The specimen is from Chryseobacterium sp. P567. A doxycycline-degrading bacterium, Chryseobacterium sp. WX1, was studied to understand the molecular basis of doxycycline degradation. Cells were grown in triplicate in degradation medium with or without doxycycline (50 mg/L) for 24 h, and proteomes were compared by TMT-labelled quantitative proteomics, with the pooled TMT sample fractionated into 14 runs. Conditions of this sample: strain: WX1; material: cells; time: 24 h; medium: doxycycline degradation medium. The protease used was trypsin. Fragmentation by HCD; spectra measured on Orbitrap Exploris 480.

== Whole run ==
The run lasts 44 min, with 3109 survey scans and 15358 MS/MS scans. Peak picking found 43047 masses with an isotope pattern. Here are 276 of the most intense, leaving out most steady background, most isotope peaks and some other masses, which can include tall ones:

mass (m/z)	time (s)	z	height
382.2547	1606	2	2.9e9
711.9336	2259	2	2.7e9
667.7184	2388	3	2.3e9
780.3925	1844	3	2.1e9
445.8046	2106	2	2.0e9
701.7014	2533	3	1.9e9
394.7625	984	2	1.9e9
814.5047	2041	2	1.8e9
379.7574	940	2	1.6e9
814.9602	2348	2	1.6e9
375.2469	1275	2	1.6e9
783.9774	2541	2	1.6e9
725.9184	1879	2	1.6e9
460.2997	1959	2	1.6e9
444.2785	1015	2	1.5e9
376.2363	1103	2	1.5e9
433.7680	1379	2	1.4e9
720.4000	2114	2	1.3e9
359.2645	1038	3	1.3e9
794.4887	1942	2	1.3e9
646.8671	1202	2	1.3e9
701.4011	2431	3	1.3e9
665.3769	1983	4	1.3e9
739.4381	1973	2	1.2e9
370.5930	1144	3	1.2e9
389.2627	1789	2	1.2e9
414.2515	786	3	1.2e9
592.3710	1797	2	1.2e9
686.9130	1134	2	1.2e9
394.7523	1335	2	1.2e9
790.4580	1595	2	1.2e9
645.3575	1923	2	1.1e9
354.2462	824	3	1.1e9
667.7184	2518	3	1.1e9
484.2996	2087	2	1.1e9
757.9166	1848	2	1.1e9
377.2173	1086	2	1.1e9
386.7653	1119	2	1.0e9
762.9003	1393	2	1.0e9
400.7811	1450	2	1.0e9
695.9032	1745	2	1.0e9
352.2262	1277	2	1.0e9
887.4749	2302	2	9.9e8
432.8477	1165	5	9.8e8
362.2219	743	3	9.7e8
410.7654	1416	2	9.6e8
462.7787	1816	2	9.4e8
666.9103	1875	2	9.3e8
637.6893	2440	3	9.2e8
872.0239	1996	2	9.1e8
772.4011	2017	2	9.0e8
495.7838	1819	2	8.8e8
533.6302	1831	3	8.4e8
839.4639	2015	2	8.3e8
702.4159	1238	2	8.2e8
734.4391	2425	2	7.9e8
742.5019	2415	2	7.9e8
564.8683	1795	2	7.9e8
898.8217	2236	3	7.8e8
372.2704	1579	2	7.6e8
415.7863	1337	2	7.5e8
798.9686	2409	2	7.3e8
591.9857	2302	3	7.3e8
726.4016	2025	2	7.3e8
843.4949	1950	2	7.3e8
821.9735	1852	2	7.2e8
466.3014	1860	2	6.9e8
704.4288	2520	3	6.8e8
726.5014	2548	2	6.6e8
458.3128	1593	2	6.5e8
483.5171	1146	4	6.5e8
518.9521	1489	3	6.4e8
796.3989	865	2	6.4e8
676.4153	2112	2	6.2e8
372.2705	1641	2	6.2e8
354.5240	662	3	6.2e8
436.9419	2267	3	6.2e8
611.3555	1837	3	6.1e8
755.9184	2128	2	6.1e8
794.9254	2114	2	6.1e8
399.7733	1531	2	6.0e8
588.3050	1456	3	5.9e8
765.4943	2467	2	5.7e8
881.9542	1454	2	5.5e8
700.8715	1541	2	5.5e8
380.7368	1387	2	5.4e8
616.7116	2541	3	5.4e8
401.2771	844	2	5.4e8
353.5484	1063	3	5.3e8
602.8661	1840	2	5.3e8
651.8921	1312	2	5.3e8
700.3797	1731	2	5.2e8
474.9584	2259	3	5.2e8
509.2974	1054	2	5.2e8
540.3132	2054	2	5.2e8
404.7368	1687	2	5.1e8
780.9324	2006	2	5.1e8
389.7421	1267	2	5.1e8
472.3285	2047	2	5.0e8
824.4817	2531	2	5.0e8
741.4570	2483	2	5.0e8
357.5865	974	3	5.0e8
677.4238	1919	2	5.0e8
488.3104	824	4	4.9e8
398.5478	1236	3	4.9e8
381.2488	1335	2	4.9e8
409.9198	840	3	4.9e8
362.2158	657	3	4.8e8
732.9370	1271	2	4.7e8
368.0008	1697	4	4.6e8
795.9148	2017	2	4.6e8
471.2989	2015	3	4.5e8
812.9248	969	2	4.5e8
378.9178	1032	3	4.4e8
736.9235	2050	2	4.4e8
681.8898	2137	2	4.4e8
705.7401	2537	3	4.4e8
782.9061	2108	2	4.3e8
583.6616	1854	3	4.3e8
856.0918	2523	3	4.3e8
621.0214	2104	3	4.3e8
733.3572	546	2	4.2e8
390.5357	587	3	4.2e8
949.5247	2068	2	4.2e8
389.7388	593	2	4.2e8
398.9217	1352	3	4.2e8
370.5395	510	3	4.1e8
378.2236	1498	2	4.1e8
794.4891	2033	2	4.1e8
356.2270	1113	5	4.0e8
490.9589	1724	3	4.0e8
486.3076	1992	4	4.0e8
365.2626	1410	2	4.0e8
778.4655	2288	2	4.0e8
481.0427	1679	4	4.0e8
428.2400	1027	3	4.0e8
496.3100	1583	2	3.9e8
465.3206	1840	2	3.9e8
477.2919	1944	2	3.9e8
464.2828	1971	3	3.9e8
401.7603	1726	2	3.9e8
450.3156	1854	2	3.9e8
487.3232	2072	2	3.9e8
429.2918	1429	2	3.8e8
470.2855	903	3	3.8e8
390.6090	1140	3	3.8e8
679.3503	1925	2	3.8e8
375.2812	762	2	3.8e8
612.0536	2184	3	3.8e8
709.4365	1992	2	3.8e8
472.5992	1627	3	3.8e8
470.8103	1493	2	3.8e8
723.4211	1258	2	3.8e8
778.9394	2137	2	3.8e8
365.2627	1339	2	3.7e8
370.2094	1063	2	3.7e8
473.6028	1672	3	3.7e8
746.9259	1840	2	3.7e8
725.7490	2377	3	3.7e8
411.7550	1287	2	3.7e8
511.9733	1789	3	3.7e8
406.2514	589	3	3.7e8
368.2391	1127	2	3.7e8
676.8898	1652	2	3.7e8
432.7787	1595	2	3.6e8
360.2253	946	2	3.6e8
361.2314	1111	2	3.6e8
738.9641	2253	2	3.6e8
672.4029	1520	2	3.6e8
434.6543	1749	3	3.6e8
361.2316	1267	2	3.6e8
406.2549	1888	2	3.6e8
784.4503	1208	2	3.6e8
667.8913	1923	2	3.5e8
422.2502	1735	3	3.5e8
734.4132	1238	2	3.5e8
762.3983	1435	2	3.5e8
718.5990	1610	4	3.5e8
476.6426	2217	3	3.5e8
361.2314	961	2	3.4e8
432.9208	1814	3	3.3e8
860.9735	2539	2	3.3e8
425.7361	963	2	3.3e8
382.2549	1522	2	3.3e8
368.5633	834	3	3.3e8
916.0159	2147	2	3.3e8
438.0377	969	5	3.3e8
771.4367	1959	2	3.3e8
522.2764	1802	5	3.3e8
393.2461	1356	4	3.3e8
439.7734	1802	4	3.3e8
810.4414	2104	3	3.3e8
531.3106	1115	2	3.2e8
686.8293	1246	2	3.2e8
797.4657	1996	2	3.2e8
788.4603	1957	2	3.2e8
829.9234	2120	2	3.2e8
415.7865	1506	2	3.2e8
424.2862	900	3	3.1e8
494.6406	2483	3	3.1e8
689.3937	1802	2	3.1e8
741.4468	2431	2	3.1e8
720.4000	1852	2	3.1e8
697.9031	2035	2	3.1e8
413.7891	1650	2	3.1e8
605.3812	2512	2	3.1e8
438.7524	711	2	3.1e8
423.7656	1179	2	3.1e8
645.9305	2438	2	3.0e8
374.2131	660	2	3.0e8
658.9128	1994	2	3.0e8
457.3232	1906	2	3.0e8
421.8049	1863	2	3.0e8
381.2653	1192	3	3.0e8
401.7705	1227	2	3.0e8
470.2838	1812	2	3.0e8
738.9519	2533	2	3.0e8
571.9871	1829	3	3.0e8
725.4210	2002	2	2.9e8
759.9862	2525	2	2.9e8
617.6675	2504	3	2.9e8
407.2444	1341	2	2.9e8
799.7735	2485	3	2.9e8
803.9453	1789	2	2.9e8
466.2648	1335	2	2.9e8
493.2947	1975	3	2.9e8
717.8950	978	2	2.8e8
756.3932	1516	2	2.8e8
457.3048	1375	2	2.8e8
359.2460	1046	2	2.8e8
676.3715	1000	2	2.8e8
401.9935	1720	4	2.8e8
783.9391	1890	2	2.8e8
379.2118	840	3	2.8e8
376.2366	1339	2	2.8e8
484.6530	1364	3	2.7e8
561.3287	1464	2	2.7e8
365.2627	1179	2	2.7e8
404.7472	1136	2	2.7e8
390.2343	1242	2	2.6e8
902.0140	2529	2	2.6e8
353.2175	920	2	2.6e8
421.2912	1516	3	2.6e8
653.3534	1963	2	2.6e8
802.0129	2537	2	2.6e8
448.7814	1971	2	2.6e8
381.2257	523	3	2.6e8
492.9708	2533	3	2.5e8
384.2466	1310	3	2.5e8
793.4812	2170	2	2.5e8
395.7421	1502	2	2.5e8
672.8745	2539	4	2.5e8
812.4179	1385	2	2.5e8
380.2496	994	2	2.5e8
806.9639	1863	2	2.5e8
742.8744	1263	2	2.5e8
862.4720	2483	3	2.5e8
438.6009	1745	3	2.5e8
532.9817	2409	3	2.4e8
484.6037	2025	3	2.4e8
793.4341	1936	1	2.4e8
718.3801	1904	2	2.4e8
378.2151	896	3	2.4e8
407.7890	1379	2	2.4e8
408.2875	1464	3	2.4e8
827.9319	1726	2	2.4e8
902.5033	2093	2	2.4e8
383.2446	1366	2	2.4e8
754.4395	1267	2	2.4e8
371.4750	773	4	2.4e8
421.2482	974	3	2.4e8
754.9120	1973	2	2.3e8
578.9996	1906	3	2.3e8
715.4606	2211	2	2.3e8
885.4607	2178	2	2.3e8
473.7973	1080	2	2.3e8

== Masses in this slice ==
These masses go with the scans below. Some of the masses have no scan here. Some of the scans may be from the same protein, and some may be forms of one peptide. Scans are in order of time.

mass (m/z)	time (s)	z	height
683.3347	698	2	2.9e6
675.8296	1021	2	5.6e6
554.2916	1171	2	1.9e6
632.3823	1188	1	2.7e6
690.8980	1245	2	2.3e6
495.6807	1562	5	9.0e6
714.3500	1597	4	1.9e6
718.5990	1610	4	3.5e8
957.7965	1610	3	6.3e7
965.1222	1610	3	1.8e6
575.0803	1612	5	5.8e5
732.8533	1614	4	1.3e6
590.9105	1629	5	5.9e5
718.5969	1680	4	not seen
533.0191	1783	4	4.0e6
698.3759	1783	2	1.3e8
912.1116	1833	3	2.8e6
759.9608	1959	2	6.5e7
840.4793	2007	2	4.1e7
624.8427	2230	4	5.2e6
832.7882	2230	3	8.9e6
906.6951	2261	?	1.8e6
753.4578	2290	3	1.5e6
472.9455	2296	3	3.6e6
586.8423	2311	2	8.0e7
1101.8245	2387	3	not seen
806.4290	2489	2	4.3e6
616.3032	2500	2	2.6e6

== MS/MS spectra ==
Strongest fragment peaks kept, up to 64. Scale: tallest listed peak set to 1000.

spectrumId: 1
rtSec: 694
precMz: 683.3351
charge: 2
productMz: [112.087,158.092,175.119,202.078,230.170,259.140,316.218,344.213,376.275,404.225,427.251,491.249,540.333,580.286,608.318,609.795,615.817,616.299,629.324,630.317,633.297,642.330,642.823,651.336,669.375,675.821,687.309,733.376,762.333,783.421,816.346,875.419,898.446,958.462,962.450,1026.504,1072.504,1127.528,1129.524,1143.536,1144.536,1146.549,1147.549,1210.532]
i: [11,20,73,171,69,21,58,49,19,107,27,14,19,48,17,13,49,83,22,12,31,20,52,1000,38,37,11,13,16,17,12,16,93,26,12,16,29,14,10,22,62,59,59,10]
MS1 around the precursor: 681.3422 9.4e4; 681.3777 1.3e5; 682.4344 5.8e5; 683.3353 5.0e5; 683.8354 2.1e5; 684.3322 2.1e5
Peptide: [+229.1629]-NM[+15.9949]LENDQTR
How sure: secure
Peak annotations:
112.087  Imm-R-NH3
158.092  y(1)-NH3
175.119  y(1)
230.170  tag ion
259.140  y(2)-NH3
316.218  a(1)
344.213  b(1)
404.225  y(3)
427.251  b(2)-CH4SO
491.249  b(2)
540.333  b(3)-CH4SO
633.297  y(5)
651.336  p-CH4SO^2+
669.375  b(4)-CH4SO
733.376  b(4)
762.333  y(6)
783.421  b(5)-CH4SO
875.419  y(7)
898.446  b(6)-CH4SO
958.462  y(8)-CH4SO
962.450  b(6)
1026.504  b(7)-CH4SO

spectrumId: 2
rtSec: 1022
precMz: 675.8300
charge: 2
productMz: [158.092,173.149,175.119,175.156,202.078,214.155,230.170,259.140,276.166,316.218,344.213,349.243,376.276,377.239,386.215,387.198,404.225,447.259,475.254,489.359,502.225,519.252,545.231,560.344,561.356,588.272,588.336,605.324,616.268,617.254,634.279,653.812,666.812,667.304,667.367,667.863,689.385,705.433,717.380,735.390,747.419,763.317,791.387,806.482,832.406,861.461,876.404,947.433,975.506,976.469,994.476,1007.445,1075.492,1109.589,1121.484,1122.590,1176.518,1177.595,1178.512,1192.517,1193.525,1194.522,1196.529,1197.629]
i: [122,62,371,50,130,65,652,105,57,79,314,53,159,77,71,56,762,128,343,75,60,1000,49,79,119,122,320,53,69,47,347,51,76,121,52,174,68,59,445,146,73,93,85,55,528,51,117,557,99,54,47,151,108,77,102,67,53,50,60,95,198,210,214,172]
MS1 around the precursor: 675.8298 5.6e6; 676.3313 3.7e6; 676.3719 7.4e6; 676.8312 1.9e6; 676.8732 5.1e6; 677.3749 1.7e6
Against scan 1, the neutral mass is about 15.01 Da lighter. Recurring here: scan 1's b(1), y(1) and y(3). Shifted by that mass: scan 1's b(6) to 947.433.
Peptide: [+229.1629]-NMLEN[+0.9840]DQTR
How sure: secure
Peak annotations:
158.092  y(1)-NH3
175.119  y(1)
230.170  tag ion
259.140  y(2)-NH3
276.166  y(2)
316.218  a(1)
344.213  b(1)
386.215  y(3)-H2O
387.198  y(3)-NH3
404.225  y(3)
447.259  a(2)
475.254  b(2)
502.225  y(4)-NH3
519.252  y(4)
560.344  a(3)
588.336  b(3)
616.268  y(5)-H2O
617.254  y(5)-NH3
634.279  y(5)
689.385  a(4)
717.380  b(4)
763.317  y(6)
832.406  b(5)
876.404  y(7)
947.433  b(6)
1007.445  y(8)
1075.492  b(7)

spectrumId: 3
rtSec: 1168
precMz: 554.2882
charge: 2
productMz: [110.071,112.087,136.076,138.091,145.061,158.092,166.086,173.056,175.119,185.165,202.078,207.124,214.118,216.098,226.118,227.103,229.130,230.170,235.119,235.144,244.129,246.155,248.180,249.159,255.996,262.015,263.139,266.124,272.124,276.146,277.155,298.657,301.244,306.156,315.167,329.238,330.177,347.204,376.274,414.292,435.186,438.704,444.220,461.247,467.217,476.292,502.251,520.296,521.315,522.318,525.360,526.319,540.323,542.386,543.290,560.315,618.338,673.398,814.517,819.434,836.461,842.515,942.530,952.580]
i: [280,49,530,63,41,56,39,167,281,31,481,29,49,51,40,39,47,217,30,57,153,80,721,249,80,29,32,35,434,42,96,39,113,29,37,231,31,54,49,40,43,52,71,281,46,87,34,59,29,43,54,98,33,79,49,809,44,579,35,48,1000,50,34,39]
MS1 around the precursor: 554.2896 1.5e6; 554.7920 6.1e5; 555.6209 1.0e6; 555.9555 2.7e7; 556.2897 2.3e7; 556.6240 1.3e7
Peptide: DGVYIVNTAR
How sure: probable
Peak annotations:
112.087  Imm-R-NH3
136.076  Imm-Y
145.061  a(2)
158.092  y(1)-NH3
173.056  b(2)
175.119  y(1)
214.118  int(VN)
216.098  int(NT)
229.130  y(2)-NH3
235.144  int(VY-CO)
244.129  a(3)
246.155  y(2)
249.159  int(YI-CO)
263.139  int(VY)
272.124  b(3)
277.155  int(YI)
315.167  int(VNT)
330.177  y(3)-NH3
347.204  y(3)
435.186  b(4)
444.220  y(4)-NH3
461.247  y(4)
543.290  y(5)-NH3
560.315  y(5)
673.398  y(6)
819.434  y(7)-NH3
836.461  y(7)

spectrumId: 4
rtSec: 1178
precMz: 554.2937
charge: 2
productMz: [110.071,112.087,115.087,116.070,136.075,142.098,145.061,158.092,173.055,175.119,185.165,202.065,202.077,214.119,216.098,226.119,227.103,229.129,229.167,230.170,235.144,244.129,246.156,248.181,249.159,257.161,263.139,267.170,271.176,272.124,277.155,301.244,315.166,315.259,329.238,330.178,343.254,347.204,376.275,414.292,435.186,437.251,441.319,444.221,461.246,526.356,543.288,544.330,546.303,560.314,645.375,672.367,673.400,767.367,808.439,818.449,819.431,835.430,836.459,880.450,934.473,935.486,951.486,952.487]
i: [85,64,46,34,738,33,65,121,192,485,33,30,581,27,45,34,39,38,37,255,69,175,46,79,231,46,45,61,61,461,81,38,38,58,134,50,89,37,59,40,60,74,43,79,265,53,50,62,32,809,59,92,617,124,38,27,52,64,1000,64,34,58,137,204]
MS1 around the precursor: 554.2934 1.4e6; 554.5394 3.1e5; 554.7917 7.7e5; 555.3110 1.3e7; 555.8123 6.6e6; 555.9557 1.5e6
Same precursor as scan 3 and at about the same time. Shared peaks include scan 3's b(4), y(1), y(2), y(3), y(4), y(5), y(6) and y(7).
Peptide: DGVYIVNTAR
How sure: secure
Peak annotations:
112.087  Imm-R-NH3
136.075  Imm-Y
145.061  a(2)
158.092  y(1)-NH3
173.055  b(2)
175.119  y(1)
214.119  int(VN)
216.098  int(NT)
229.129  y(2)-NH3
235.144  int(VY-CO)
244.129  a(3)
246.156  y(2)
249.159  int(YI-CO)
263.139  int(VY)
272.124  b(3)
277.155  int(YI)
315.166  int(VNT)
330.178  y(3)-NH3
347.204  y(3)
435.186  b(4)
444.221  y(4)-NH3
461.246  y(4)
543.288  y(5)-NH3
560.314  y(5)
673.400  y(6)
818.449  y(7)-H2O
819.431  y(7)-NH3
836.459  y(7)

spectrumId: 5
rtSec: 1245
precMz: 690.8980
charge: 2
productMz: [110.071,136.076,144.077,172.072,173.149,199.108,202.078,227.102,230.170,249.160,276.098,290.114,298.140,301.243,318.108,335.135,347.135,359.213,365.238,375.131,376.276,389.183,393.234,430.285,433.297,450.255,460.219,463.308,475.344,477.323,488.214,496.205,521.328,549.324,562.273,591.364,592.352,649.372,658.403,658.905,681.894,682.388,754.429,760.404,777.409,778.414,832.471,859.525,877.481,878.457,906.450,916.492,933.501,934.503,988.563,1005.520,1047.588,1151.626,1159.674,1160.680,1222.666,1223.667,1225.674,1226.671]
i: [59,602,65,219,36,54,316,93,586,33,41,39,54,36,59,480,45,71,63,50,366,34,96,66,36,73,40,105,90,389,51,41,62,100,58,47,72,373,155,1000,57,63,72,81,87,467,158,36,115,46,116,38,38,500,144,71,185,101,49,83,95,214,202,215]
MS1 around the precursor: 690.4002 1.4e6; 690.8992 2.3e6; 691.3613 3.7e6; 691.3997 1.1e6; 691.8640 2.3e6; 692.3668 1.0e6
Peptide: [+229.1629]-YGVGGNEVK[+229.1629]
How sure: secure
Peak annotations:
136.076  Imm-Y
230.170  tag ion
365.238  a(1)
376.276  y(1)
393.234  b(1)
450.255  b(2)
475.344  y(2)
521.328  a(3)
549.324  b(3)
681.894  p-H2O^2+
682.388  p-NH3^2+
777.409  b(6)
832.471  y(6)
878.457  a(7)
906.450  b(7)
988.563  y(8)
1005.520  b(8)

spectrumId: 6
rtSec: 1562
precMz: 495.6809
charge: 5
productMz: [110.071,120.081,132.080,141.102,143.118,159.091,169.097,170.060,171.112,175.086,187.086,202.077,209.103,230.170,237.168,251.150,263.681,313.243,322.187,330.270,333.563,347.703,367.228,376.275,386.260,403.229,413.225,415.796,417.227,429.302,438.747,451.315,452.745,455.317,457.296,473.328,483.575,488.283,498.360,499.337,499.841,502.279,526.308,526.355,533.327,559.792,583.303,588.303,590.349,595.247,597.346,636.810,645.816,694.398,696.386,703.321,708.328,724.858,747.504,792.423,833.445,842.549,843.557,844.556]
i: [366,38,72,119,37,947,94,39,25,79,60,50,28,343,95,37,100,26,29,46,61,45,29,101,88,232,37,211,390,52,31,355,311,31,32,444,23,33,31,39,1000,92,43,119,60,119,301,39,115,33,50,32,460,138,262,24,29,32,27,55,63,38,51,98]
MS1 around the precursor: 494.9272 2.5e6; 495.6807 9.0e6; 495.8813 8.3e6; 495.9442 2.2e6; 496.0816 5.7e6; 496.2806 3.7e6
Peptide: [+229.1629]-HTDLHAVDGDWPAK[+229.1629]PK[+229.1629]
How sure: secure
Peak annotations:
110.071  Imm-H
141.102  int(PA-CO)
143.118  int(AV-CO)
159.091  Imm-W
169.097  int(PA)
171.112  int(AV)
209.103  int(HA)
230.170  tag ion
237.168  y(2)^2+
251.150  int(LH)
322.187  int(LHA)
333.563  y(5)^3+
367.228  b(1)
376.275  y(1)
415.796  y(3)^2+
417.227  b(5)^2+
429.302  int(AK[+229.1629])
451.315  y(4)^2+
452.745  b(6)^2+
455.317  y(2)-H2O
473.328  y(2)
499.841  y(5)^2+
502.279  b(7)^2+
526.355  int(PAK[+229.1629])
559.792  b(8)^2+
583.303  b(3)
588.303  b(9)^2+
636.810  b(10)-H2O^2+
645.816  b(10)^2+
696.386  b(4)
833.445  b(5)

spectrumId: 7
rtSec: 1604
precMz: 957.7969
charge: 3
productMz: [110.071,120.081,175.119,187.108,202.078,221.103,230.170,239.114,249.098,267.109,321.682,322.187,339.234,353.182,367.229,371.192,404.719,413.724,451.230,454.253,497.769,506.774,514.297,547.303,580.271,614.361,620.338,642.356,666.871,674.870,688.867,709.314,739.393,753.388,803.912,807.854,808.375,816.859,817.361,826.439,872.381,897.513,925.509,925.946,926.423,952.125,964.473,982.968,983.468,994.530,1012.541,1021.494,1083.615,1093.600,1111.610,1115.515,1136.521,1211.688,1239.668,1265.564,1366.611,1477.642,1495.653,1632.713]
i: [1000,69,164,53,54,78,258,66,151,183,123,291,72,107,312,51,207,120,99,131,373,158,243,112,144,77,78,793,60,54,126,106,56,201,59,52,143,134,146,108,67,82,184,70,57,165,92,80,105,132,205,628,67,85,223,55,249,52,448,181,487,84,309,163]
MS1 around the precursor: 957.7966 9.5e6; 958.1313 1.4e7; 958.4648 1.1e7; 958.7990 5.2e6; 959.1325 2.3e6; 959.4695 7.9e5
Peptide: [+229.1629]-HFQPSVSVQHETEDGGVVEEEFR
How sure: secure
Peak annotations:
110.071  Imm-H
120.081  Imm-F
175.119  y(1)
187.108  int(SV)
230.170  tag ion
239.114  int(HE-CO)
249.098  int(HE-H2O)
267.109  int(HE)
321.682  b(3)^2+
322.187  y(2)
339.234  a(1)
367.229  b(1)
371.192  int(PSVS)
404.719  b(5)-H2O^2+
413.724  b(5)^2+
451.230  y(3)
454.253  b(6)-H2O^2+
497.769  b(7)-H2O^2+
506.774  b(7)^2+
514.297  b(2)
547.303  b(8)-H2O^2+
580.271  y(4)
614.361  a(3)
620.338  b(9)^2+
642.356  b(3)
688.867  b(10)^2+
709.314  y(5)
753.388  b(11)^2+
803.912  b(12)^2+
807.854  y(14)-H2O^2+
816.859  y(14)^2+
817.361  y(14)^2+ iso1
826.439  b(5)
872.381  y(15)-NH3^2+
897.513  a(6)
925.509  b(6)
925.946  b(14)^2+
952.125  p-NH3^3+
964.473  y(8)
982.968  b(16)^2+
983.468  b(16)^2+ iso1
994.530  b(7)-H2O
1012.541  b(7)
1021.494  y(9)
1083.615  a(8)
1093.600  b(8)-H2O
1111.610  b(8)
1115.515  y(20)^2+
1136.521  y(10)
1239.668  b(9)
1265.564  y(11)
1366.611  y(12)
1477.642  y(13)-H2O
1495.653  y(13)
1632.713  y(14)

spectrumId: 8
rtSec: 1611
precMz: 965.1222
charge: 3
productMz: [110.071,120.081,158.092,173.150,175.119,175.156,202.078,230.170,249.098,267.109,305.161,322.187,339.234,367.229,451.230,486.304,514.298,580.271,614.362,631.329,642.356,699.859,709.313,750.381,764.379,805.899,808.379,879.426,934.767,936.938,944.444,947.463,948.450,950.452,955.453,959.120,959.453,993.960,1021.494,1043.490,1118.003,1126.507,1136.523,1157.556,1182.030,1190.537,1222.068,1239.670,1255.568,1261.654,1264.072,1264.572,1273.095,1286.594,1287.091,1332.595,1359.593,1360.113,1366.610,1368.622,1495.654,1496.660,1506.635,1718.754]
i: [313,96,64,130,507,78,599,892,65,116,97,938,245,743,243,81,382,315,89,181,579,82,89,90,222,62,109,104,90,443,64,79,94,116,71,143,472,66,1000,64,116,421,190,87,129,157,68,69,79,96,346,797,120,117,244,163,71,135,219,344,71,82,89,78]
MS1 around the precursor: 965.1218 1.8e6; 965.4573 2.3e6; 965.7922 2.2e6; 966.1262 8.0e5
Peptide: none found

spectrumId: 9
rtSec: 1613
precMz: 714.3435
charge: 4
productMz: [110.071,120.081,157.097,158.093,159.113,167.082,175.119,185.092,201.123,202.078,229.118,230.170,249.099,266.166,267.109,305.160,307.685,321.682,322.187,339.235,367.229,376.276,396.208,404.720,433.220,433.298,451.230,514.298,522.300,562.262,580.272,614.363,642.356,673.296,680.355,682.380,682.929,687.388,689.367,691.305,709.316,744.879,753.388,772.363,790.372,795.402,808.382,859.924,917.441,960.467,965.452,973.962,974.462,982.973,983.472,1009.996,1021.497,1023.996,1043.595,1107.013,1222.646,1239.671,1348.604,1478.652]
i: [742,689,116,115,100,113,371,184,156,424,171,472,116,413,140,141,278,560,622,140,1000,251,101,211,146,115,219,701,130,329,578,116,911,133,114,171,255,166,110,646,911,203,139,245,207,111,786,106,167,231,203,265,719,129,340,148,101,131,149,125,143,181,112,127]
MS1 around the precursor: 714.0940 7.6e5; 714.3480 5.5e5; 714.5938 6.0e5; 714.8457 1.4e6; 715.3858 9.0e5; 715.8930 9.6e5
Peptide: no reliable match

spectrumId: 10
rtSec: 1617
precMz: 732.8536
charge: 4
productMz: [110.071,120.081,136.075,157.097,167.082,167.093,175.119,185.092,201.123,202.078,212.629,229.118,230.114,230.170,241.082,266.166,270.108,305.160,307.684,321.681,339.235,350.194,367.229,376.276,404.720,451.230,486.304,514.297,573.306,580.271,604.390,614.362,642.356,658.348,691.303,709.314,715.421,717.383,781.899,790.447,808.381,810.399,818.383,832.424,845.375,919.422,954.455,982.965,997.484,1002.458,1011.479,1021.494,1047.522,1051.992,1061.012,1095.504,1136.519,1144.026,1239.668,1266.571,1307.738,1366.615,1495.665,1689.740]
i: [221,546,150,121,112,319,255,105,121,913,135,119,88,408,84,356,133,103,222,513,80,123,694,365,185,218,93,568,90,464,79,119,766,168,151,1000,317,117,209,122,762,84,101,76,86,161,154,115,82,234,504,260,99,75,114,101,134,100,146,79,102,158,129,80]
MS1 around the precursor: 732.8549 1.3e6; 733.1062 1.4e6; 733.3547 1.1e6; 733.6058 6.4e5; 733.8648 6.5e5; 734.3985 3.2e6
Peptide: [+229.1629]-HFQPSVSVQHETEDGNVVEEEFR
How sure: secure
Peak annotations:
110.071  Imm-H
120.081  Imm-F
157.097  int(PS-CO)
167.082  int(PS-H2O)
175.119  y(1)
185.092  int(PS)
201.123  int(VE-CO)
229.118  int(VE)
230.170  tag ion
305.160  y(2)-NH3
321.681  b(3)^2+
339.235  a(1)
367.229  b(1)
404.720  b(5)-H2O^2+
451.230  y(3)
486.304  a(2)
514.297  b(2)
580.271  y(4)
614.362  a(3)
642.356  b(3)
691.303  y(5)-H2O
709.314  y(5)
808.381  y(6)
845.375  y(14)^2+
954.455  b(15)^2+
1002.458  y(17)^2+
1011.479  b(16)^2+
1021.494  y(8)
1051.992  y(18)^2+
1061.012  b(17)^2+
1095.504  y(19)^2+
1144.026  y(20)^2+
1239.668  b(9)
1689.740  y(14)

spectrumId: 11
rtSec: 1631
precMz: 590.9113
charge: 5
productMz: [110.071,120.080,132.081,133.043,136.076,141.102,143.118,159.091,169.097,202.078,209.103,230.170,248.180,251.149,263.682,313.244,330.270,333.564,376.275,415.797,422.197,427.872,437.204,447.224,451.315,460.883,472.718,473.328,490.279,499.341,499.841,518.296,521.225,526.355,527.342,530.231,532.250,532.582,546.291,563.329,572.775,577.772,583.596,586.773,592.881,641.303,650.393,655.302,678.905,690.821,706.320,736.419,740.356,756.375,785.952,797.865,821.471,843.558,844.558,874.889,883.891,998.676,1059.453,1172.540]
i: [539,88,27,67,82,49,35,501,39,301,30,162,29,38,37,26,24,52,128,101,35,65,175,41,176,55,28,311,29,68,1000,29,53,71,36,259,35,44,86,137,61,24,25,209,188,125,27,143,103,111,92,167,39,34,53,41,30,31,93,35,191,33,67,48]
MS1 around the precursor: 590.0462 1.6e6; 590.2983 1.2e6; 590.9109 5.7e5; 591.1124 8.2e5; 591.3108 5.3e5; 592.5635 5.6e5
Compared with scan 6, the neutral mass is about 476.15 Da heavier. The peaks in common include scan 6's y(1), y(2), y(3)^2+, y(4)^2+, y(5)^2+ and y(5)^3+. Moved by the same mass, divided by the ion's charge: scan 6's b(3) to 1059.453 (b(7) here), b(4) to 1172.540 (b(8) here), b(5)^2+ to 655.302 (b(9)^2+ here), b(6)^2+ to 690.821 (b(10)^2+ here), b(7)^2+ to 740.356 (b(11)^2+ here).
Peptide: [+229.1629]-C[+57.0215]GVC[+57.0215]HTDLHAVDGDWPAK[+229.1629]PK[+229.1629]
How sure: secure
Peak annotations:
110.071  Imm-H
133.043  Imm-C(cam)
141.102  int(PA-CO)
159.091  Imm-W
169.097  int(PA)
209.103  int(HA)
230.170  tag ion
251.149  int(LH)
333.564  y(5)^3+
376.275  y(1)
415.797  y(3)^2+
422.197  b(5)^2+
437.204  b(9)^3+
447.224  b(2)
451.315  y(4)^2+
460.883  b(10)^3+
472.718  b(6)^2+
473.328  y(2)
499.841  y(5)^2+
518.296  a(3)
521.225  b(7)-H2O^2+
526.355  int(PAK[+229.1629])
530.231  b(7)^2+
532.250  b(12)^3+
532.582  b(12)^3+ iso1
546.291  b(3)
577.772  b(8)-H2O^2+
586.773  b(8)^2+
592.881  y(6)^2+
650.393  y(7)^2+
655.302  b(9)^2+
678.905  y(8)^2+
690.821  b(10)^2+
706.320  b(4)
736.419  y(9)^2+
740.356  b(11)^2+
785.952  y(10)^2+
797.865  b(12)^2+
821.471  y(11)^2+
874.889  b(14)-H2O^2+
883.891  b(14)^2+
998.676  y(5)
1059.453  b(7)
1172.540  b(8)

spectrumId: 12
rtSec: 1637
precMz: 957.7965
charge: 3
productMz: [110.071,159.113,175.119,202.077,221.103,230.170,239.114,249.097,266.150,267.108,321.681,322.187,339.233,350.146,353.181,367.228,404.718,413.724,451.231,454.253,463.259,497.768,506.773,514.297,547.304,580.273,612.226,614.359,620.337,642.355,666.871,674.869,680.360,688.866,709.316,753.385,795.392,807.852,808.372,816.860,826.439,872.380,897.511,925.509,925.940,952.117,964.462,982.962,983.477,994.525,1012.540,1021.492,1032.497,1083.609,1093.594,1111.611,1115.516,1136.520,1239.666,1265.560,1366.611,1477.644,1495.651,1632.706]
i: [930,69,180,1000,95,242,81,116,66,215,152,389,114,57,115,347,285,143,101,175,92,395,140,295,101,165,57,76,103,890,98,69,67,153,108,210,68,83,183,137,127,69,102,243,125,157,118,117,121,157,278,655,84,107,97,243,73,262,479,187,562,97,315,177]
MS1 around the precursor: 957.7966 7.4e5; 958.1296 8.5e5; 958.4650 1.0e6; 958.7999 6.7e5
The same precursor as scan 7. Recurring here: that scan's y(9), y(10), y(11), y(12), y(13), y(14), y(14)^2+ and y(20)^2+.
Peptide: [+229.1629]-HFQPSVSVQHETEDGGVVEEEFR
How sure: secure
Peak annotations:
110.071  Imm-H
175.119  y(1)
230.170  tag ion
239.114  int(HE-CO)
249.097  int(HE-H2O)
267.108  int(HE)
321.681  b(3)^2+
322.187  y(2)
339.233  a(1)
367.228  b(1)
404.718  b(5)-H2O^2+
413.724  b(5)^2+
451.231  y(3)
454.253  b(6)-H2O^2+
463.259  b(6)^2+
497.768  b(7)-H2O^2+
506.773  b(7)^2+
514.297  b(2)
547.304  b(8)-H2O^2+
580.273  y(4)
614.359  a(3)
620.337  b(9)^2+
642.355  b(3)
680.360  b(10)-NH3^2+
688.866  b(10)^2+
709.316  y(5)
753.385  b(11)^2+
795.392  b(12)-NH3^2+
807.852  y(14)-H2O^2+
816.860  y(14)^2+
826.439  b(5)
872.380  y(15)-NH3^2+
897.511  a(6)
925.509  b(6)
925.940  b(14)^2+
952.117  p-NH3^3+
982.962  b(16)^2+
994.525  b(7)-H2O
1012.540  b(7)
1021.492  y(9)
1032.497  b(17)^2+
1083.609  a(8)
1093.594  b(8)-H2O
1111.611  b(8)
1115.516  y(20)^2+
1136.520  y(10)
1239.666  b(9)
1265.560  y(11)
1366.611  y(12)
1477.644  y(13)-H2O
1495.651  y(13)
1632.706  y(14)

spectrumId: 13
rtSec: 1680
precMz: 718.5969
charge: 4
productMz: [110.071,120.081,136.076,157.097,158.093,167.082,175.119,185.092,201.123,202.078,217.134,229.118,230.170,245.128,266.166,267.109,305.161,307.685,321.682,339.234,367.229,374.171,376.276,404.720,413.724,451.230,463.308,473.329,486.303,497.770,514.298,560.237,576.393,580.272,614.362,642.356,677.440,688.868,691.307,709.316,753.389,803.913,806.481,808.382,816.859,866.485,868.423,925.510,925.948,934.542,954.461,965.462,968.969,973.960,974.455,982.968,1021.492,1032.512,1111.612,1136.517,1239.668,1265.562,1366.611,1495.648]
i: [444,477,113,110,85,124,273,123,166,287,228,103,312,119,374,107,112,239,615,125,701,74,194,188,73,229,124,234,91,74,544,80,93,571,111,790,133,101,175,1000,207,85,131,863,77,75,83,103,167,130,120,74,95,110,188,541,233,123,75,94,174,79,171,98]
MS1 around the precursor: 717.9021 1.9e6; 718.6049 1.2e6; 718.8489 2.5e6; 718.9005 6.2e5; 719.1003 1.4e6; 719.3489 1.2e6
Same neutral mass as scan 12, at another charge. Shared peaks include scan 12's y(4), y(5), y(9), y(10), y(11), y(12), y(13) and y(14)^2+.
Peptide: [+229.1629]-HFQPSVSVQHETEDGGVVEEEFR
How sure: secure
Peak annotations:
110.071  Imm-H
120.081  Imm-F
157.097  int(GV)
158.093  y(1)-NH3
167.082  int(PS-H2O)
175.119  y(1)
185.092  int(PS)
201.123  int(VE-CO)
229.118  int(VE)
230.170  tag ion
267.109  int(HE)
305.161  y(2)-NH3
321.682  b(3)^2+
339.234  a(1)
367.229  b(1)
404.720  b(5)-H2O^2+
413.724  b(5)^2+
451.230  y(3)
486.303  a(2)
497.770  b(7)-H2O^2+
514.298  b(2)
580.272  y(4)
614.362  a(3)
642.356  b(3)
688.868  b(10)^2+
691.307  y(5)-H2O
709.316  y(5)
753.389  b(11)^2+
803.913  b(12)^2+
808.382  y(6)
816.859  y(14)^2+
925.510  b(6)
925.948  b(14)^2+
954.461  b(15)^2+
973.960  b(16)-H2O^2+
974.455  b(16)-NH3^2+
982.968  b(16)^2+
1021.492  y(9)
1032.512  b(17)^2+
1111.612  b(8)
1136.517  y(10)
1239.668  b(9)
1265.562  y(11)
1366.611  y(12)
1495.648  y(13)

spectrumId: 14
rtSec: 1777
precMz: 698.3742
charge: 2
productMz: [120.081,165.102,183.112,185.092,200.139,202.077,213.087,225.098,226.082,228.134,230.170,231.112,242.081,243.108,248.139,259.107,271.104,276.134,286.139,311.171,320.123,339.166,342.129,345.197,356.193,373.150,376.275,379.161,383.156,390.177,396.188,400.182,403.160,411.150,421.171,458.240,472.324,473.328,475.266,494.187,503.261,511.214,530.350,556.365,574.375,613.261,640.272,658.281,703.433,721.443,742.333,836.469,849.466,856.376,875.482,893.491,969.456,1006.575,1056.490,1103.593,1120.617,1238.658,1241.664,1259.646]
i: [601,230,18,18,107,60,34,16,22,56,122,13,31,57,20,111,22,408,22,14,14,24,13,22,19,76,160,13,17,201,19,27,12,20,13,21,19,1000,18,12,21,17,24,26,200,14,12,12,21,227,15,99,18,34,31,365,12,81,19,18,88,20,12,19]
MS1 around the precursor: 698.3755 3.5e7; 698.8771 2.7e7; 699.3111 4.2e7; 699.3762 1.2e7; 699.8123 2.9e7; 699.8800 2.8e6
Peptide: FQNLGDFTPK[+229.1629]
How sure: secure
Peak annotations:
120.081  Imm-F
200.139  int(NL-CO)
228.134  int(NL)
230.170  tag ion
243.108  int(QN)
248.139  a(2)
259.107  b(2)-NH3
276.134  b(2)
286.139  int(LGD)
320.123  int(GDF)
356.193  int(QNL)
373.150  b(3)-NH3
376.275  y(1)
390.177  b(3)
400.182  int(NLGD)
421.171  int(GDFT)
473.328  y(2)
475.266  a(4)
503.261  b(4)
556.365  y(3)-H2O
574.375  y(3)
658.281  b(6)-NH3
703.433  y(4)-H2O
721.443  y(4)
836.469  y(5)
875.482  y(6)-H2O
893.491  y(6)
1006.575  y(7)
1103.593  y(8)-NH3
1120.617  y(8)

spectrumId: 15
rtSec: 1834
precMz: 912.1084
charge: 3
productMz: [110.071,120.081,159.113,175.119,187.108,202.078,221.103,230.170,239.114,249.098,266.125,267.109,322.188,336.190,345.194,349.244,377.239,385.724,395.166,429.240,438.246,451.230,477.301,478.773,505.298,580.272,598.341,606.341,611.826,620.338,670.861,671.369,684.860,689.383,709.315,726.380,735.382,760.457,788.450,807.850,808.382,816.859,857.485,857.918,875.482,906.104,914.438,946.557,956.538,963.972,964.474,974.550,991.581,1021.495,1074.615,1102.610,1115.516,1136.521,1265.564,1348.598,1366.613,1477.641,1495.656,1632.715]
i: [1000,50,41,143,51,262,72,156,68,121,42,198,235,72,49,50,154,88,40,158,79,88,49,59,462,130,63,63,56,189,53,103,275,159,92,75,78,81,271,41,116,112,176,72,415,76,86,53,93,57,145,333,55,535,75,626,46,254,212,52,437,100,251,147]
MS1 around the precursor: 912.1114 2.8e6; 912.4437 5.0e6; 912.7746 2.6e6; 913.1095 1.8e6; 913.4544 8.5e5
Against scan 13, this peptide measures about 137.06 Da lighter. The peaks in common include that scan's y(5), y(6), y(9), y(10), y(11), y(12), y(13) and y(14)^2+. Shifted by that mass: that scan's b(2) to 377.239 (b(1) here), b(3) to 505.298 (b(2) here), b(6) to 788.450 (b(5) here), b(8) to 974.550 (b(7) here), b(9) to 1102.610 (b(8) here).
Peptide: [+229.1629]-FQPSVSVQHETEDGGVVEEEFR
How sure: secure
Peak annotations:
110.071  Imm-H
120.081  Imm-F
159.113  int(SV-CO)
175.119  y(1)
187.108  int(SV)
230.170  tag ion
239.114  int(HE-CO)
249.098  int(HE-H2O)
266.125  int(QH)
267.109  int(HE)
322.188  y(2)
349.244  a(1)
377.239  b(1)
395.166  int(QHE)
451.230  y(3)
477.301  a(2)
505.298  b(2)
580.272  y(4)
611.826  b(9)-NH3^2+
620.338  b(9)^2+
671.369  b(4)-H2O
684.860  b(10)^2+
689.383  b(4)
709.315  y(5)
726.380  b(11)-H2O^2+
735.382  b(11)^2+
760.457  a(5)
788.450  b(5)
807.850  y(14)-H2O^2+
808.382  y(6)
816.859  y(14)^2+
875.482  b(6)
906.104  p-H2O^3+
914.438  b(15)^2+
946.557  a(7)
956.538  b(7)-H2O
963.972  b(16)^2+
964.474  y(8)
974.550  b(7)
1021.495  y(9)
1074.615  a(8)
1102.610  b(8)
1115.516  y(20)^2+
1136.521  y(10)
1265.564  y(11)
1348.598  y(12)-H2O
1366.613  y(12)
1477.641  y(13)-H2O
1495.656  y(13)
1632.715  y(14)

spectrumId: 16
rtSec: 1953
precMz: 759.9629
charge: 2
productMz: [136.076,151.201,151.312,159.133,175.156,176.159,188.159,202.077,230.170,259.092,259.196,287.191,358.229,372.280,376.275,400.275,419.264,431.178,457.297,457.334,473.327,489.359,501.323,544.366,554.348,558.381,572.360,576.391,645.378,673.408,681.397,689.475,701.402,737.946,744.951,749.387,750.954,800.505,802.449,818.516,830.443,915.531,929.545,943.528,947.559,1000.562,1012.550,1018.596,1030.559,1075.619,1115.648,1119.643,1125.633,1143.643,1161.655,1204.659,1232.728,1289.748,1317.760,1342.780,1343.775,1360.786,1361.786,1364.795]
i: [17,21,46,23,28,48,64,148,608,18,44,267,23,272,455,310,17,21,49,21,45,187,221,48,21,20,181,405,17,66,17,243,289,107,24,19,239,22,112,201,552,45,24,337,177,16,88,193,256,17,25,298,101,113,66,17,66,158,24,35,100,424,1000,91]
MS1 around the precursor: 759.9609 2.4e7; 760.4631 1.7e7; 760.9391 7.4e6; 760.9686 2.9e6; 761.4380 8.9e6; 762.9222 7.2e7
Peptide: [+229.1629]-GITAEEISLK[+229.1629]
How sure: secure
Peak annotations:
230.170  tag ion
259.092  int(EE)
259.196  a(1)
287.191  b(1)
372.280  a(2)
376.275  y(1)
400.275  b(2)
431.178  int(TAEE)
473.327  a(3)
489.359  y(2)
501.323  b(3)
544.366  a(4)
554.348  b(4)-H2O
558.381  y(3)-H2O
572.360  b(4)
576.391  y(3)
673.408  a(5)
689.475  y(4)
701.402  b(5)
750.954  p-H2O^2+
800.505  y(5)-H2O
802.449  a(6)
818.516  y(5)
830.443  b(6)
915.531  a(7)
929.545  y(6)-H2O
943.528  b(7)
947.559  y(6)
1012.550  b(8)-H2O
1018.596  y(7)
1030.559  b(8)
1115.648  a(9)
1119.643  y(8)
1125.633  b(9)-H2O
1143.643  b(9)
1232.728  y(9)

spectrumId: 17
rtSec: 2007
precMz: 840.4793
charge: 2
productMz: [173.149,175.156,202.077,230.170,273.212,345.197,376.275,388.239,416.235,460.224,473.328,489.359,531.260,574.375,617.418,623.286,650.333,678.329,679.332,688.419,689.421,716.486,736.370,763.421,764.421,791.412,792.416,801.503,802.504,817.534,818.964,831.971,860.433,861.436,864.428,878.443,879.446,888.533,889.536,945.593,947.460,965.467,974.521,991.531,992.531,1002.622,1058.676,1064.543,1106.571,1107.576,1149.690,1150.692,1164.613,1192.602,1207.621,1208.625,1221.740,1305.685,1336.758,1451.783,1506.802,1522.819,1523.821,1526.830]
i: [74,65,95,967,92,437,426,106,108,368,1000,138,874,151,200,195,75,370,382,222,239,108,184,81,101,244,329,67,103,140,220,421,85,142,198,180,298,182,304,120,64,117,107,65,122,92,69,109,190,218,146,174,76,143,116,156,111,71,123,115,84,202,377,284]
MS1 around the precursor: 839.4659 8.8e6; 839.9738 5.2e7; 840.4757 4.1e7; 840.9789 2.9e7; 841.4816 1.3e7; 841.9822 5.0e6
Peptide: [+229.1629]-DADFISINTPK[+229.1629] with an M+1 precursor
How sure: secure
Peak annotations:
230.170  tag ion
345.197  b(1)
376.275  y(1)
388.239  a(2)
416.235  b(2)
473.328  y(2)
531.260  b(3)
574.375  y(3)
650.333  a(4)
678.329  b(4)
679.332  b(4) iso1
688.419  y(4)
689.421  y(4) iso1
763.421  a(5)
764.421  a(5) iso1
791.412  b(5)
792.416  b(5) iso1
801.503  y(5)
802.504  y(5) iso1
860.433  b(6)-H2O
861.436  b(6)-H2O iso1
878.443  b(6)
879.446  b(6) iso1
888.533  y(6)
889.536  y(6) iso1
991.531  b(7)
992.531  b(7) iso1

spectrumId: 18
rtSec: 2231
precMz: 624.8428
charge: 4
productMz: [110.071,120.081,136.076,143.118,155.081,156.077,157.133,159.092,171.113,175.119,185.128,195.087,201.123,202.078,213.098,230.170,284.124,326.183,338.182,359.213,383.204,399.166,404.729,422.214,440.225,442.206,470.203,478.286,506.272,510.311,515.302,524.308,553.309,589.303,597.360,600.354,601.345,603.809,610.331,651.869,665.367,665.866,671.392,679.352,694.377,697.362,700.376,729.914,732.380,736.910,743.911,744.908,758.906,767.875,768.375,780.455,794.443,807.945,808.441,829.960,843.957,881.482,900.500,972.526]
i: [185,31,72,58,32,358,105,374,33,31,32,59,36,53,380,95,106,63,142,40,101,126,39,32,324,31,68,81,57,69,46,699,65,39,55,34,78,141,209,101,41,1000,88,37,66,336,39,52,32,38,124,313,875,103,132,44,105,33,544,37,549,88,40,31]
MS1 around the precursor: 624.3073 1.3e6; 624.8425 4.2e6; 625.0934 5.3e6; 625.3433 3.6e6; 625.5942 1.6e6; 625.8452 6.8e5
Peptide: [+229.1629]-ETETK[+229.1629]PGEWVAISGIGGLGH
How sure: secure
Peak annotations:
110.071  Imm-H
143.118  int(VA-CO)
155.081  int(PG)
156.077  y(1)
157.133  int(AI-CO)
159.092  Imm-W
171.113  int(VA)
185.128  int(AI)
195.087  y(2)-H2O
201.123  int(IS)
213.098  y(2)
230.170  tag ion
284.124  int(PGE)
326.183  y(3)
359.213  b(1)
383.204  y(4)
440.225  y(5)
470.203  int(PGEW)
515.302  b(5)-H2O^2+
524.308  b(5)^2+
553.309  y(6)
589.303  b(3)
601.345  b(7)^2+
610.331  y(7)
665.866  b(8)^2+
679.352  y(8)-H2O
697.362  y(8)
758.906  b(9)^2+
808.441  b(10)^2+
843.957  b(11)^2+
881.482  y(10)
900.500  b(12)^2+
972.526  b(14)^2+

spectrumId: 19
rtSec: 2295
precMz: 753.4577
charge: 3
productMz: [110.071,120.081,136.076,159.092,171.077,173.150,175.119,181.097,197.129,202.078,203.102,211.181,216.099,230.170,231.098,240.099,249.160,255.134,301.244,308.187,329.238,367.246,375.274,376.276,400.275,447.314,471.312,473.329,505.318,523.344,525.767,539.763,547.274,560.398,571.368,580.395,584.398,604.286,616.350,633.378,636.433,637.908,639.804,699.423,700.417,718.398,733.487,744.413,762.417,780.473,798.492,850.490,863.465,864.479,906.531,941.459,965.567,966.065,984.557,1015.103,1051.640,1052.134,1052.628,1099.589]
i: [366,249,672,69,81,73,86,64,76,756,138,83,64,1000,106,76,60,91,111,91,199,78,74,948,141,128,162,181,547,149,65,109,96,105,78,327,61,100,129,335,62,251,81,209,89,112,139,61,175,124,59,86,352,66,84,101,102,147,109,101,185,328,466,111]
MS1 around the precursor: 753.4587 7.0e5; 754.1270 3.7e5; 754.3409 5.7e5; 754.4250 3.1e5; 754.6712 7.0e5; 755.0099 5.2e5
Peptide: [+229.1629]-VAAIDVADDK[+229.1629]LELAK[+229.1629]
How sure: secure
Peak annotations:
230.170  tag ion
301.244  a(1)
329.238  b(1)
376.276  y(1)
400.275  b(2)
447.314  y(2)
471.312  b(3)
560.398  y(3)
580.395  y(6)^2+
584.398  b(4)
637.908  y(7)^2+
699.423  b(5)
780.473  y(10)^2+
798.492  b(6)
906.531  b(13)^2+
965.567  y(14)^2+
966.065  y(14)^2+ iso1
984.557  b(8)
1099.589  b(9)

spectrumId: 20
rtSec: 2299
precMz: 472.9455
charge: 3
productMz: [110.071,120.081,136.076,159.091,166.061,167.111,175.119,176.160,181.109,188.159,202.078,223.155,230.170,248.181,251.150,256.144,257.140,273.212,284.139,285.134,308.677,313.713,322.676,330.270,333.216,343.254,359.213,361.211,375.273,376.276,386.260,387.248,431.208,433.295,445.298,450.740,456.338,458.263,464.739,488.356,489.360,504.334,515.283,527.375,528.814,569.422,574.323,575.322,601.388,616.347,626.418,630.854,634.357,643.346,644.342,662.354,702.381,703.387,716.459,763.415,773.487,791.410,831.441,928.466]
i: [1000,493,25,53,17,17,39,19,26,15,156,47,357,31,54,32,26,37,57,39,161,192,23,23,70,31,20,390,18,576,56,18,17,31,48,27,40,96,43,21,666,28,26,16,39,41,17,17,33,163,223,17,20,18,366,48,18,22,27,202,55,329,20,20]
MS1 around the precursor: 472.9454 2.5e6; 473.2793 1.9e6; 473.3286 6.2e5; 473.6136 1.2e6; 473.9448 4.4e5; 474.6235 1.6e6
Peptide: [+229.1629]-MPWFHLK[+229.1629]
How sure: secure
Peak annotations:
110.071  Imm-H
120.081  Imm-F
159.091  Imm-W
223.155  int(HL-CO)
230.170  tag ion
251.150  int(HL)
256.144  int(PW-CO)
257.140  int(FH-CO)
284.139  int(PW)
285.134  int(FH)
313.713  y(3)^2+
333.216  a(1)
361.211  b(1)
376.276  y(1)
387.248  y(4)^2+
431.208  int(PWF)
458.263  b(2)
464.739  b(5)^2+
489.360  y(2)
528.814  y(6)^2+
616.347  a(3)
626.418  y(3)
644.342  b(3)
763.415  a(4)
773.487  y(4)
791.410  b(4)
928.466  b(5)

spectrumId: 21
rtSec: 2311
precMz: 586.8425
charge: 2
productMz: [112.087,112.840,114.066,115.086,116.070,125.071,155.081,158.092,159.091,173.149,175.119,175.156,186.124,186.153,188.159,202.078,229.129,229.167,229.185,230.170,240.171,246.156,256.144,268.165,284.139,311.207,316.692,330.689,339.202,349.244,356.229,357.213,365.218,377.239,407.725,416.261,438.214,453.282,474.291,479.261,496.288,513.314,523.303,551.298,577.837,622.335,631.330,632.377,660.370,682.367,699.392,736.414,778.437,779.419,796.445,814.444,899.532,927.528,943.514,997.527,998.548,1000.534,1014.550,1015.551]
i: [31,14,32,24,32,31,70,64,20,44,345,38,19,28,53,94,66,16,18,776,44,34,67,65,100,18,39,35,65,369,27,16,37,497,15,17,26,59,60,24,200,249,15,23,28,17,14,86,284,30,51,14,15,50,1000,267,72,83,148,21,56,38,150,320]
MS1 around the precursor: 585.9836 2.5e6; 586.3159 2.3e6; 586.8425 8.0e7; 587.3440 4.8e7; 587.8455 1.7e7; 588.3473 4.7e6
Peptide: [+229.1629]-FPWPGIAR
How sure: secure
Peak annotations:
112.087  Imm-R-NH3
155.081  int(PG)
158.092  y(1)-NH3
159.091  Imm-W
175.119  y(1)
229.129  y(2)-NH3
230.170  tag ion
246.156  y(2)
256.144  int(PW-CO)
268.165  int(PGI)
284.139  int(PW)
339.202  int(PGIA)
349.244  a(1)
377.239  b(1)
416.261  y(4)
438.214  int(PWPG)
474.291  b(2)
496.288  y(5)-NH3
513.314  y(5)
551.298  int(PWPGI)
577.837  p-H2O^2+
622.335  int(PWPGIA)
632.377  a(3)
660.370  b(3)
682.367  y(6)-NH3
699.392  y(6)
779.419  y(7)-NH3
796.445  y(7)
814.444  b(5)
899.532  a(6)
927.528  b(6)

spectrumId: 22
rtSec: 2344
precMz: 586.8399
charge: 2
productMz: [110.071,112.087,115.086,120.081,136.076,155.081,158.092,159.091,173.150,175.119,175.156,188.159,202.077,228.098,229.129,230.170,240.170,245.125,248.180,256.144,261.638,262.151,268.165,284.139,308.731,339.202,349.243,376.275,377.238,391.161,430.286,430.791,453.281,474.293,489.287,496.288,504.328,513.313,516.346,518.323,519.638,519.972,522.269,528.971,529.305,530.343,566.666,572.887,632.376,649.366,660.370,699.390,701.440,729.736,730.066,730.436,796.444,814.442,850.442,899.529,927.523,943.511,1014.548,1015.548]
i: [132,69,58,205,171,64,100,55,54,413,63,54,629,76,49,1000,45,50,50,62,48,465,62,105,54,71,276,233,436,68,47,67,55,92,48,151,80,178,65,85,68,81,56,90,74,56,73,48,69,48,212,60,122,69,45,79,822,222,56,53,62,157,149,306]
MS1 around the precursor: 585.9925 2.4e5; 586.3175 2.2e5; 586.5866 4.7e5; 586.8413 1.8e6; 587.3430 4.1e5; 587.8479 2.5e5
Same precursor as scan 21. Shared peaks include scan 21's b(2), b(3), b(5), b(6), y(1), y(5), y(6) and y(7).
Peptide: [+229.1629]-FPWPGIAR
How sure: secure
Peak annotations:
112.087  Imm-R-NH3
120.081  Imm-F
158.092  y(1)-NH3
159.091  Imm-W
175.119  y(1)
229.129  y(2)-NH3
230.170  tag ion
268.165  int(PGI)
339.202  int(PGIA)
349.243  a(1)
377.238  b(1)
474.293  b(2)
496.288  y(5)-NH3
513.313  y(5)
632.376  a(3)
660.370  b(3)
699.390  y(6)
796.444  y(7)
814.442  b(5)
899.529  a(6)
927.523  b(6)

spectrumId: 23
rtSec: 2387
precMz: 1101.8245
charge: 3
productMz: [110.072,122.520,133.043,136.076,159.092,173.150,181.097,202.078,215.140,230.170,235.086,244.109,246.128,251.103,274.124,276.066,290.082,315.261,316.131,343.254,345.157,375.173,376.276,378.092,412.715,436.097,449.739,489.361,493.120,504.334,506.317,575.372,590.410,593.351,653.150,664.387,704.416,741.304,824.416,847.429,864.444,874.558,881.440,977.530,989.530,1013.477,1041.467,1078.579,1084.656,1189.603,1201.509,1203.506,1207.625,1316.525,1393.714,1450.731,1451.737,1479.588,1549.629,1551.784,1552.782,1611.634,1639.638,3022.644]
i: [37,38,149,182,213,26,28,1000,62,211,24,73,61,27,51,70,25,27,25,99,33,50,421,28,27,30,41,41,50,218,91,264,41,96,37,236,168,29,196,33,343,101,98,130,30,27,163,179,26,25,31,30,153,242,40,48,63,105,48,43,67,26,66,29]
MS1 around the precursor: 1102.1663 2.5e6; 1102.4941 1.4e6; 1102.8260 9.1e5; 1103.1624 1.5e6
Peptide: [+229.1629]-LYSAC[+57.0215]GC[+57.0215]C[+57.0215]DYC[+57.0215]ITGWETLC[+57.0215]EAQK[+229.1629]
How sure: secure
Peak annotations:
133.043  Imm-C(cam)
136.076  Imm-Y
159.092  Imm-W
215.140  int(IT)
230.170  tag ion
244.109  int(GW)
246.128  int(C[+57.0215]I-CO)
251.103  int(YS)
274.124  int(C[+57.0215]I)
276.066  int(C[+57.0215]D)
290.082  int(C[+57.0215]E)
315.261  a(1)
316.131  int(WE)
343.254  b(1)
345.157  int(TGW)
375.173  int(C[+57.0215]IT)
376.276  y(1)
378.092  int(C[+57.0215]GC[+57.0215])
436.097  int(C[+57.0215]C[+57.0215]D)
493.120  int(GC[+57.0215]C[+57.0215]D)
504.334  y(2)
506.317  b(2)
575.372  y(3)
593.351  b(3)
664.387  b(4)
704.416  y(4)
824.416  b(5)
847.429  y(5)-NH3
864.444  y(5)
881.440  b(6)
977.530  y(6)
1013.477  a(7)
1041.467  b(7)
1078.579  y(7)
1189.603  y(8)-H2O
1201.509  b(8)
1203.506  y(17)-NH3^2+
1207.625  y(8)
1316.525  b(9)
1393.714  y(9)
1450.731  y(10)
1451.737  y(10) iso1
1479.588  b(10)
1551.784  y(11)
1552.782  y(11) iso1
1611.634  a(11)
1639.638  b(11)

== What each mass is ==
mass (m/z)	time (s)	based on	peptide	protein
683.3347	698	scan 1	[+229.1629]-NM[+15.9949]LENDQTR	Type VI secretion system contractile sheath small subunit (A0A411DQP1)
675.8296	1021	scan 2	[+229.1629]-NMLEN[+0.9840]DQTR	Type VI secretion system contractile sheath small subunit (A0A411DQP1)
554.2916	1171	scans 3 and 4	DGVYIVNTAR	3-phosphoglycerate dehydrogenase (A0A411DT63)
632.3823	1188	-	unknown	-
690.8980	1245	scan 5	[+229.1629]-YGVGGNEVK[+229.1629]	Type VI secretion system contractile sheath small subunit (A0A411DQP1)
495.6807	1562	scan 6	[+229.1629]-HTDLHAVDGDWPAK[+229.1629]PK[+229.1629]	alcohol dehydrogenase (A0A0N0ITZ9)
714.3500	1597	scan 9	unknown	-
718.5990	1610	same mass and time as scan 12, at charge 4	[+229.1629]-HFQPSVSVQHETEDGGVVEEEFR	Type VI secretion system contractile sheath small subunit (A0A411DQP1)
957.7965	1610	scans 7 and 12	[+229.1629]-HFQPSVSVQHETEDGGVVEEEFR	Type VI secretion system contractile sheath small subunit (A0A411DQP1)
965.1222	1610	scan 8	unknown	-
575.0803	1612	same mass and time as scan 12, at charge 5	[+229.1629]-HFQPSVSVQHETEDGGVVEEEFR	Type VI secretion system contractile sheath small subunit (A0A411DQP1)
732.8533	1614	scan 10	[+229.1629]-HFQPSVSVQHETEDGNVVEEEFR	a variant or close relative of Type VI secretion system contractile sheath small subunit (A0A411DQP1)
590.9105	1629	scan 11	[+229.1629]-C[+57.0215]GVC[+57.0215]HTDLHAVDGDWPAK[+229.1629]PK[+229.1629]	alcohol dehydrogenase (A0A0N0ITZ9)
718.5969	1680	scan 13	[+229.1629]-HFQPSVSVQHETEDGGVVEEEFR	Type VI secretion system contractile sheath small subunit (A0A411DQP1)
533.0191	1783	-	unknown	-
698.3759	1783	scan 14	FQNLGDFTPK[+229.1629]	Type VI secretion system contractile sheath small subunit (A0A411DQP1)
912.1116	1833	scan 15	[+229.1629]-FQPSVSVQHETEDGGVVEEEFR	Type VI secretion system contractile sheath small subunit (A0A411DQP1)
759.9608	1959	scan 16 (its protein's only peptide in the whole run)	[+229.1629]-GITAEEISLK[+229.1629]	Phenylacetate-coenzyme A ligase (A0A1N7QG63) (rests on one peptide)
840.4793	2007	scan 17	[+229.1629]-DADFISINTPK[+229.1629] with an M+1 precursor	3-phosphoglycerate dehydrogenase (A0A411DT63)
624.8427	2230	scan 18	[+229.1629]-ETETK[+229.1629]PGEWVAISGIGGLGH	alcohol dehydrogenase (A0A0N0ITZ9)
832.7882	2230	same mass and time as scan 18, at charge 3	[+229.1629]-ETETK[+229.1629]PGEWVAISGIGGLGH	alcohol dehydrogenase (A0A0N0ITZ9)
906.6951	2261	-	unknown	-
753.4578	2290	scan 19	[+229.1629]-VAAIDVADDK[+229.1629]LELAK[+229.1629]	alcohol dehydrogenase (A0A0N0ITZ9)
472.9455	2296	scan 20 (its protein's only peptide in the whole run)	[+229.1629]-MPWFHLK[+229.1629]	Protoporphyrinogen IX oxidase (A0A0N1KUC9) (rests on one peptide)
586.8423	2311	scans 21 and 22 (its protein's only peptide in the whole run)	[+229.1629]-FPWPGIAR	acs (rests on one peptide)
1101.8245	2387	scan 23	[+229.1629]-LYSAC[+57.0215]GC[+57.0215]C[+57.0215]DYC[+57.0215]ITGWETLC[+57.0215]EAQK[+229.1629]	alcohol dehydrogenase (A0A0N0ITZ9)
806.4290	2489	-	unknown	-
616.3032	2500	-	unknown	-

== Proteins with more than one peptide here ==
- Scans 1, 2, 5, 7, 10, 12, 13, 14 and 15: 6 peptides of Type VI secretion system contractile sheath small subunit (EU348_16565, A0A411DQP1, Chryseobacterium indologenes) or of its close relatives.
- Scans 3, 4 and 17: 2 peptides of 3-phosphoglycerate dehydrogenase (EU348_21270, A0A411DT63, Chryseobacterium indologenes). These scans cover residues 210-220 and 236-245 of its 321 residues.
- Scans 6, 11, 18, 19 and 23: 5 peptides of alcohol dehydrogenase (AOB46_21300, A0A0N0ITZ9, Chryseobacterium indologenes). These scans cover residues 40-59, 92-114, 163-182 and 195-209 of its 344 residues.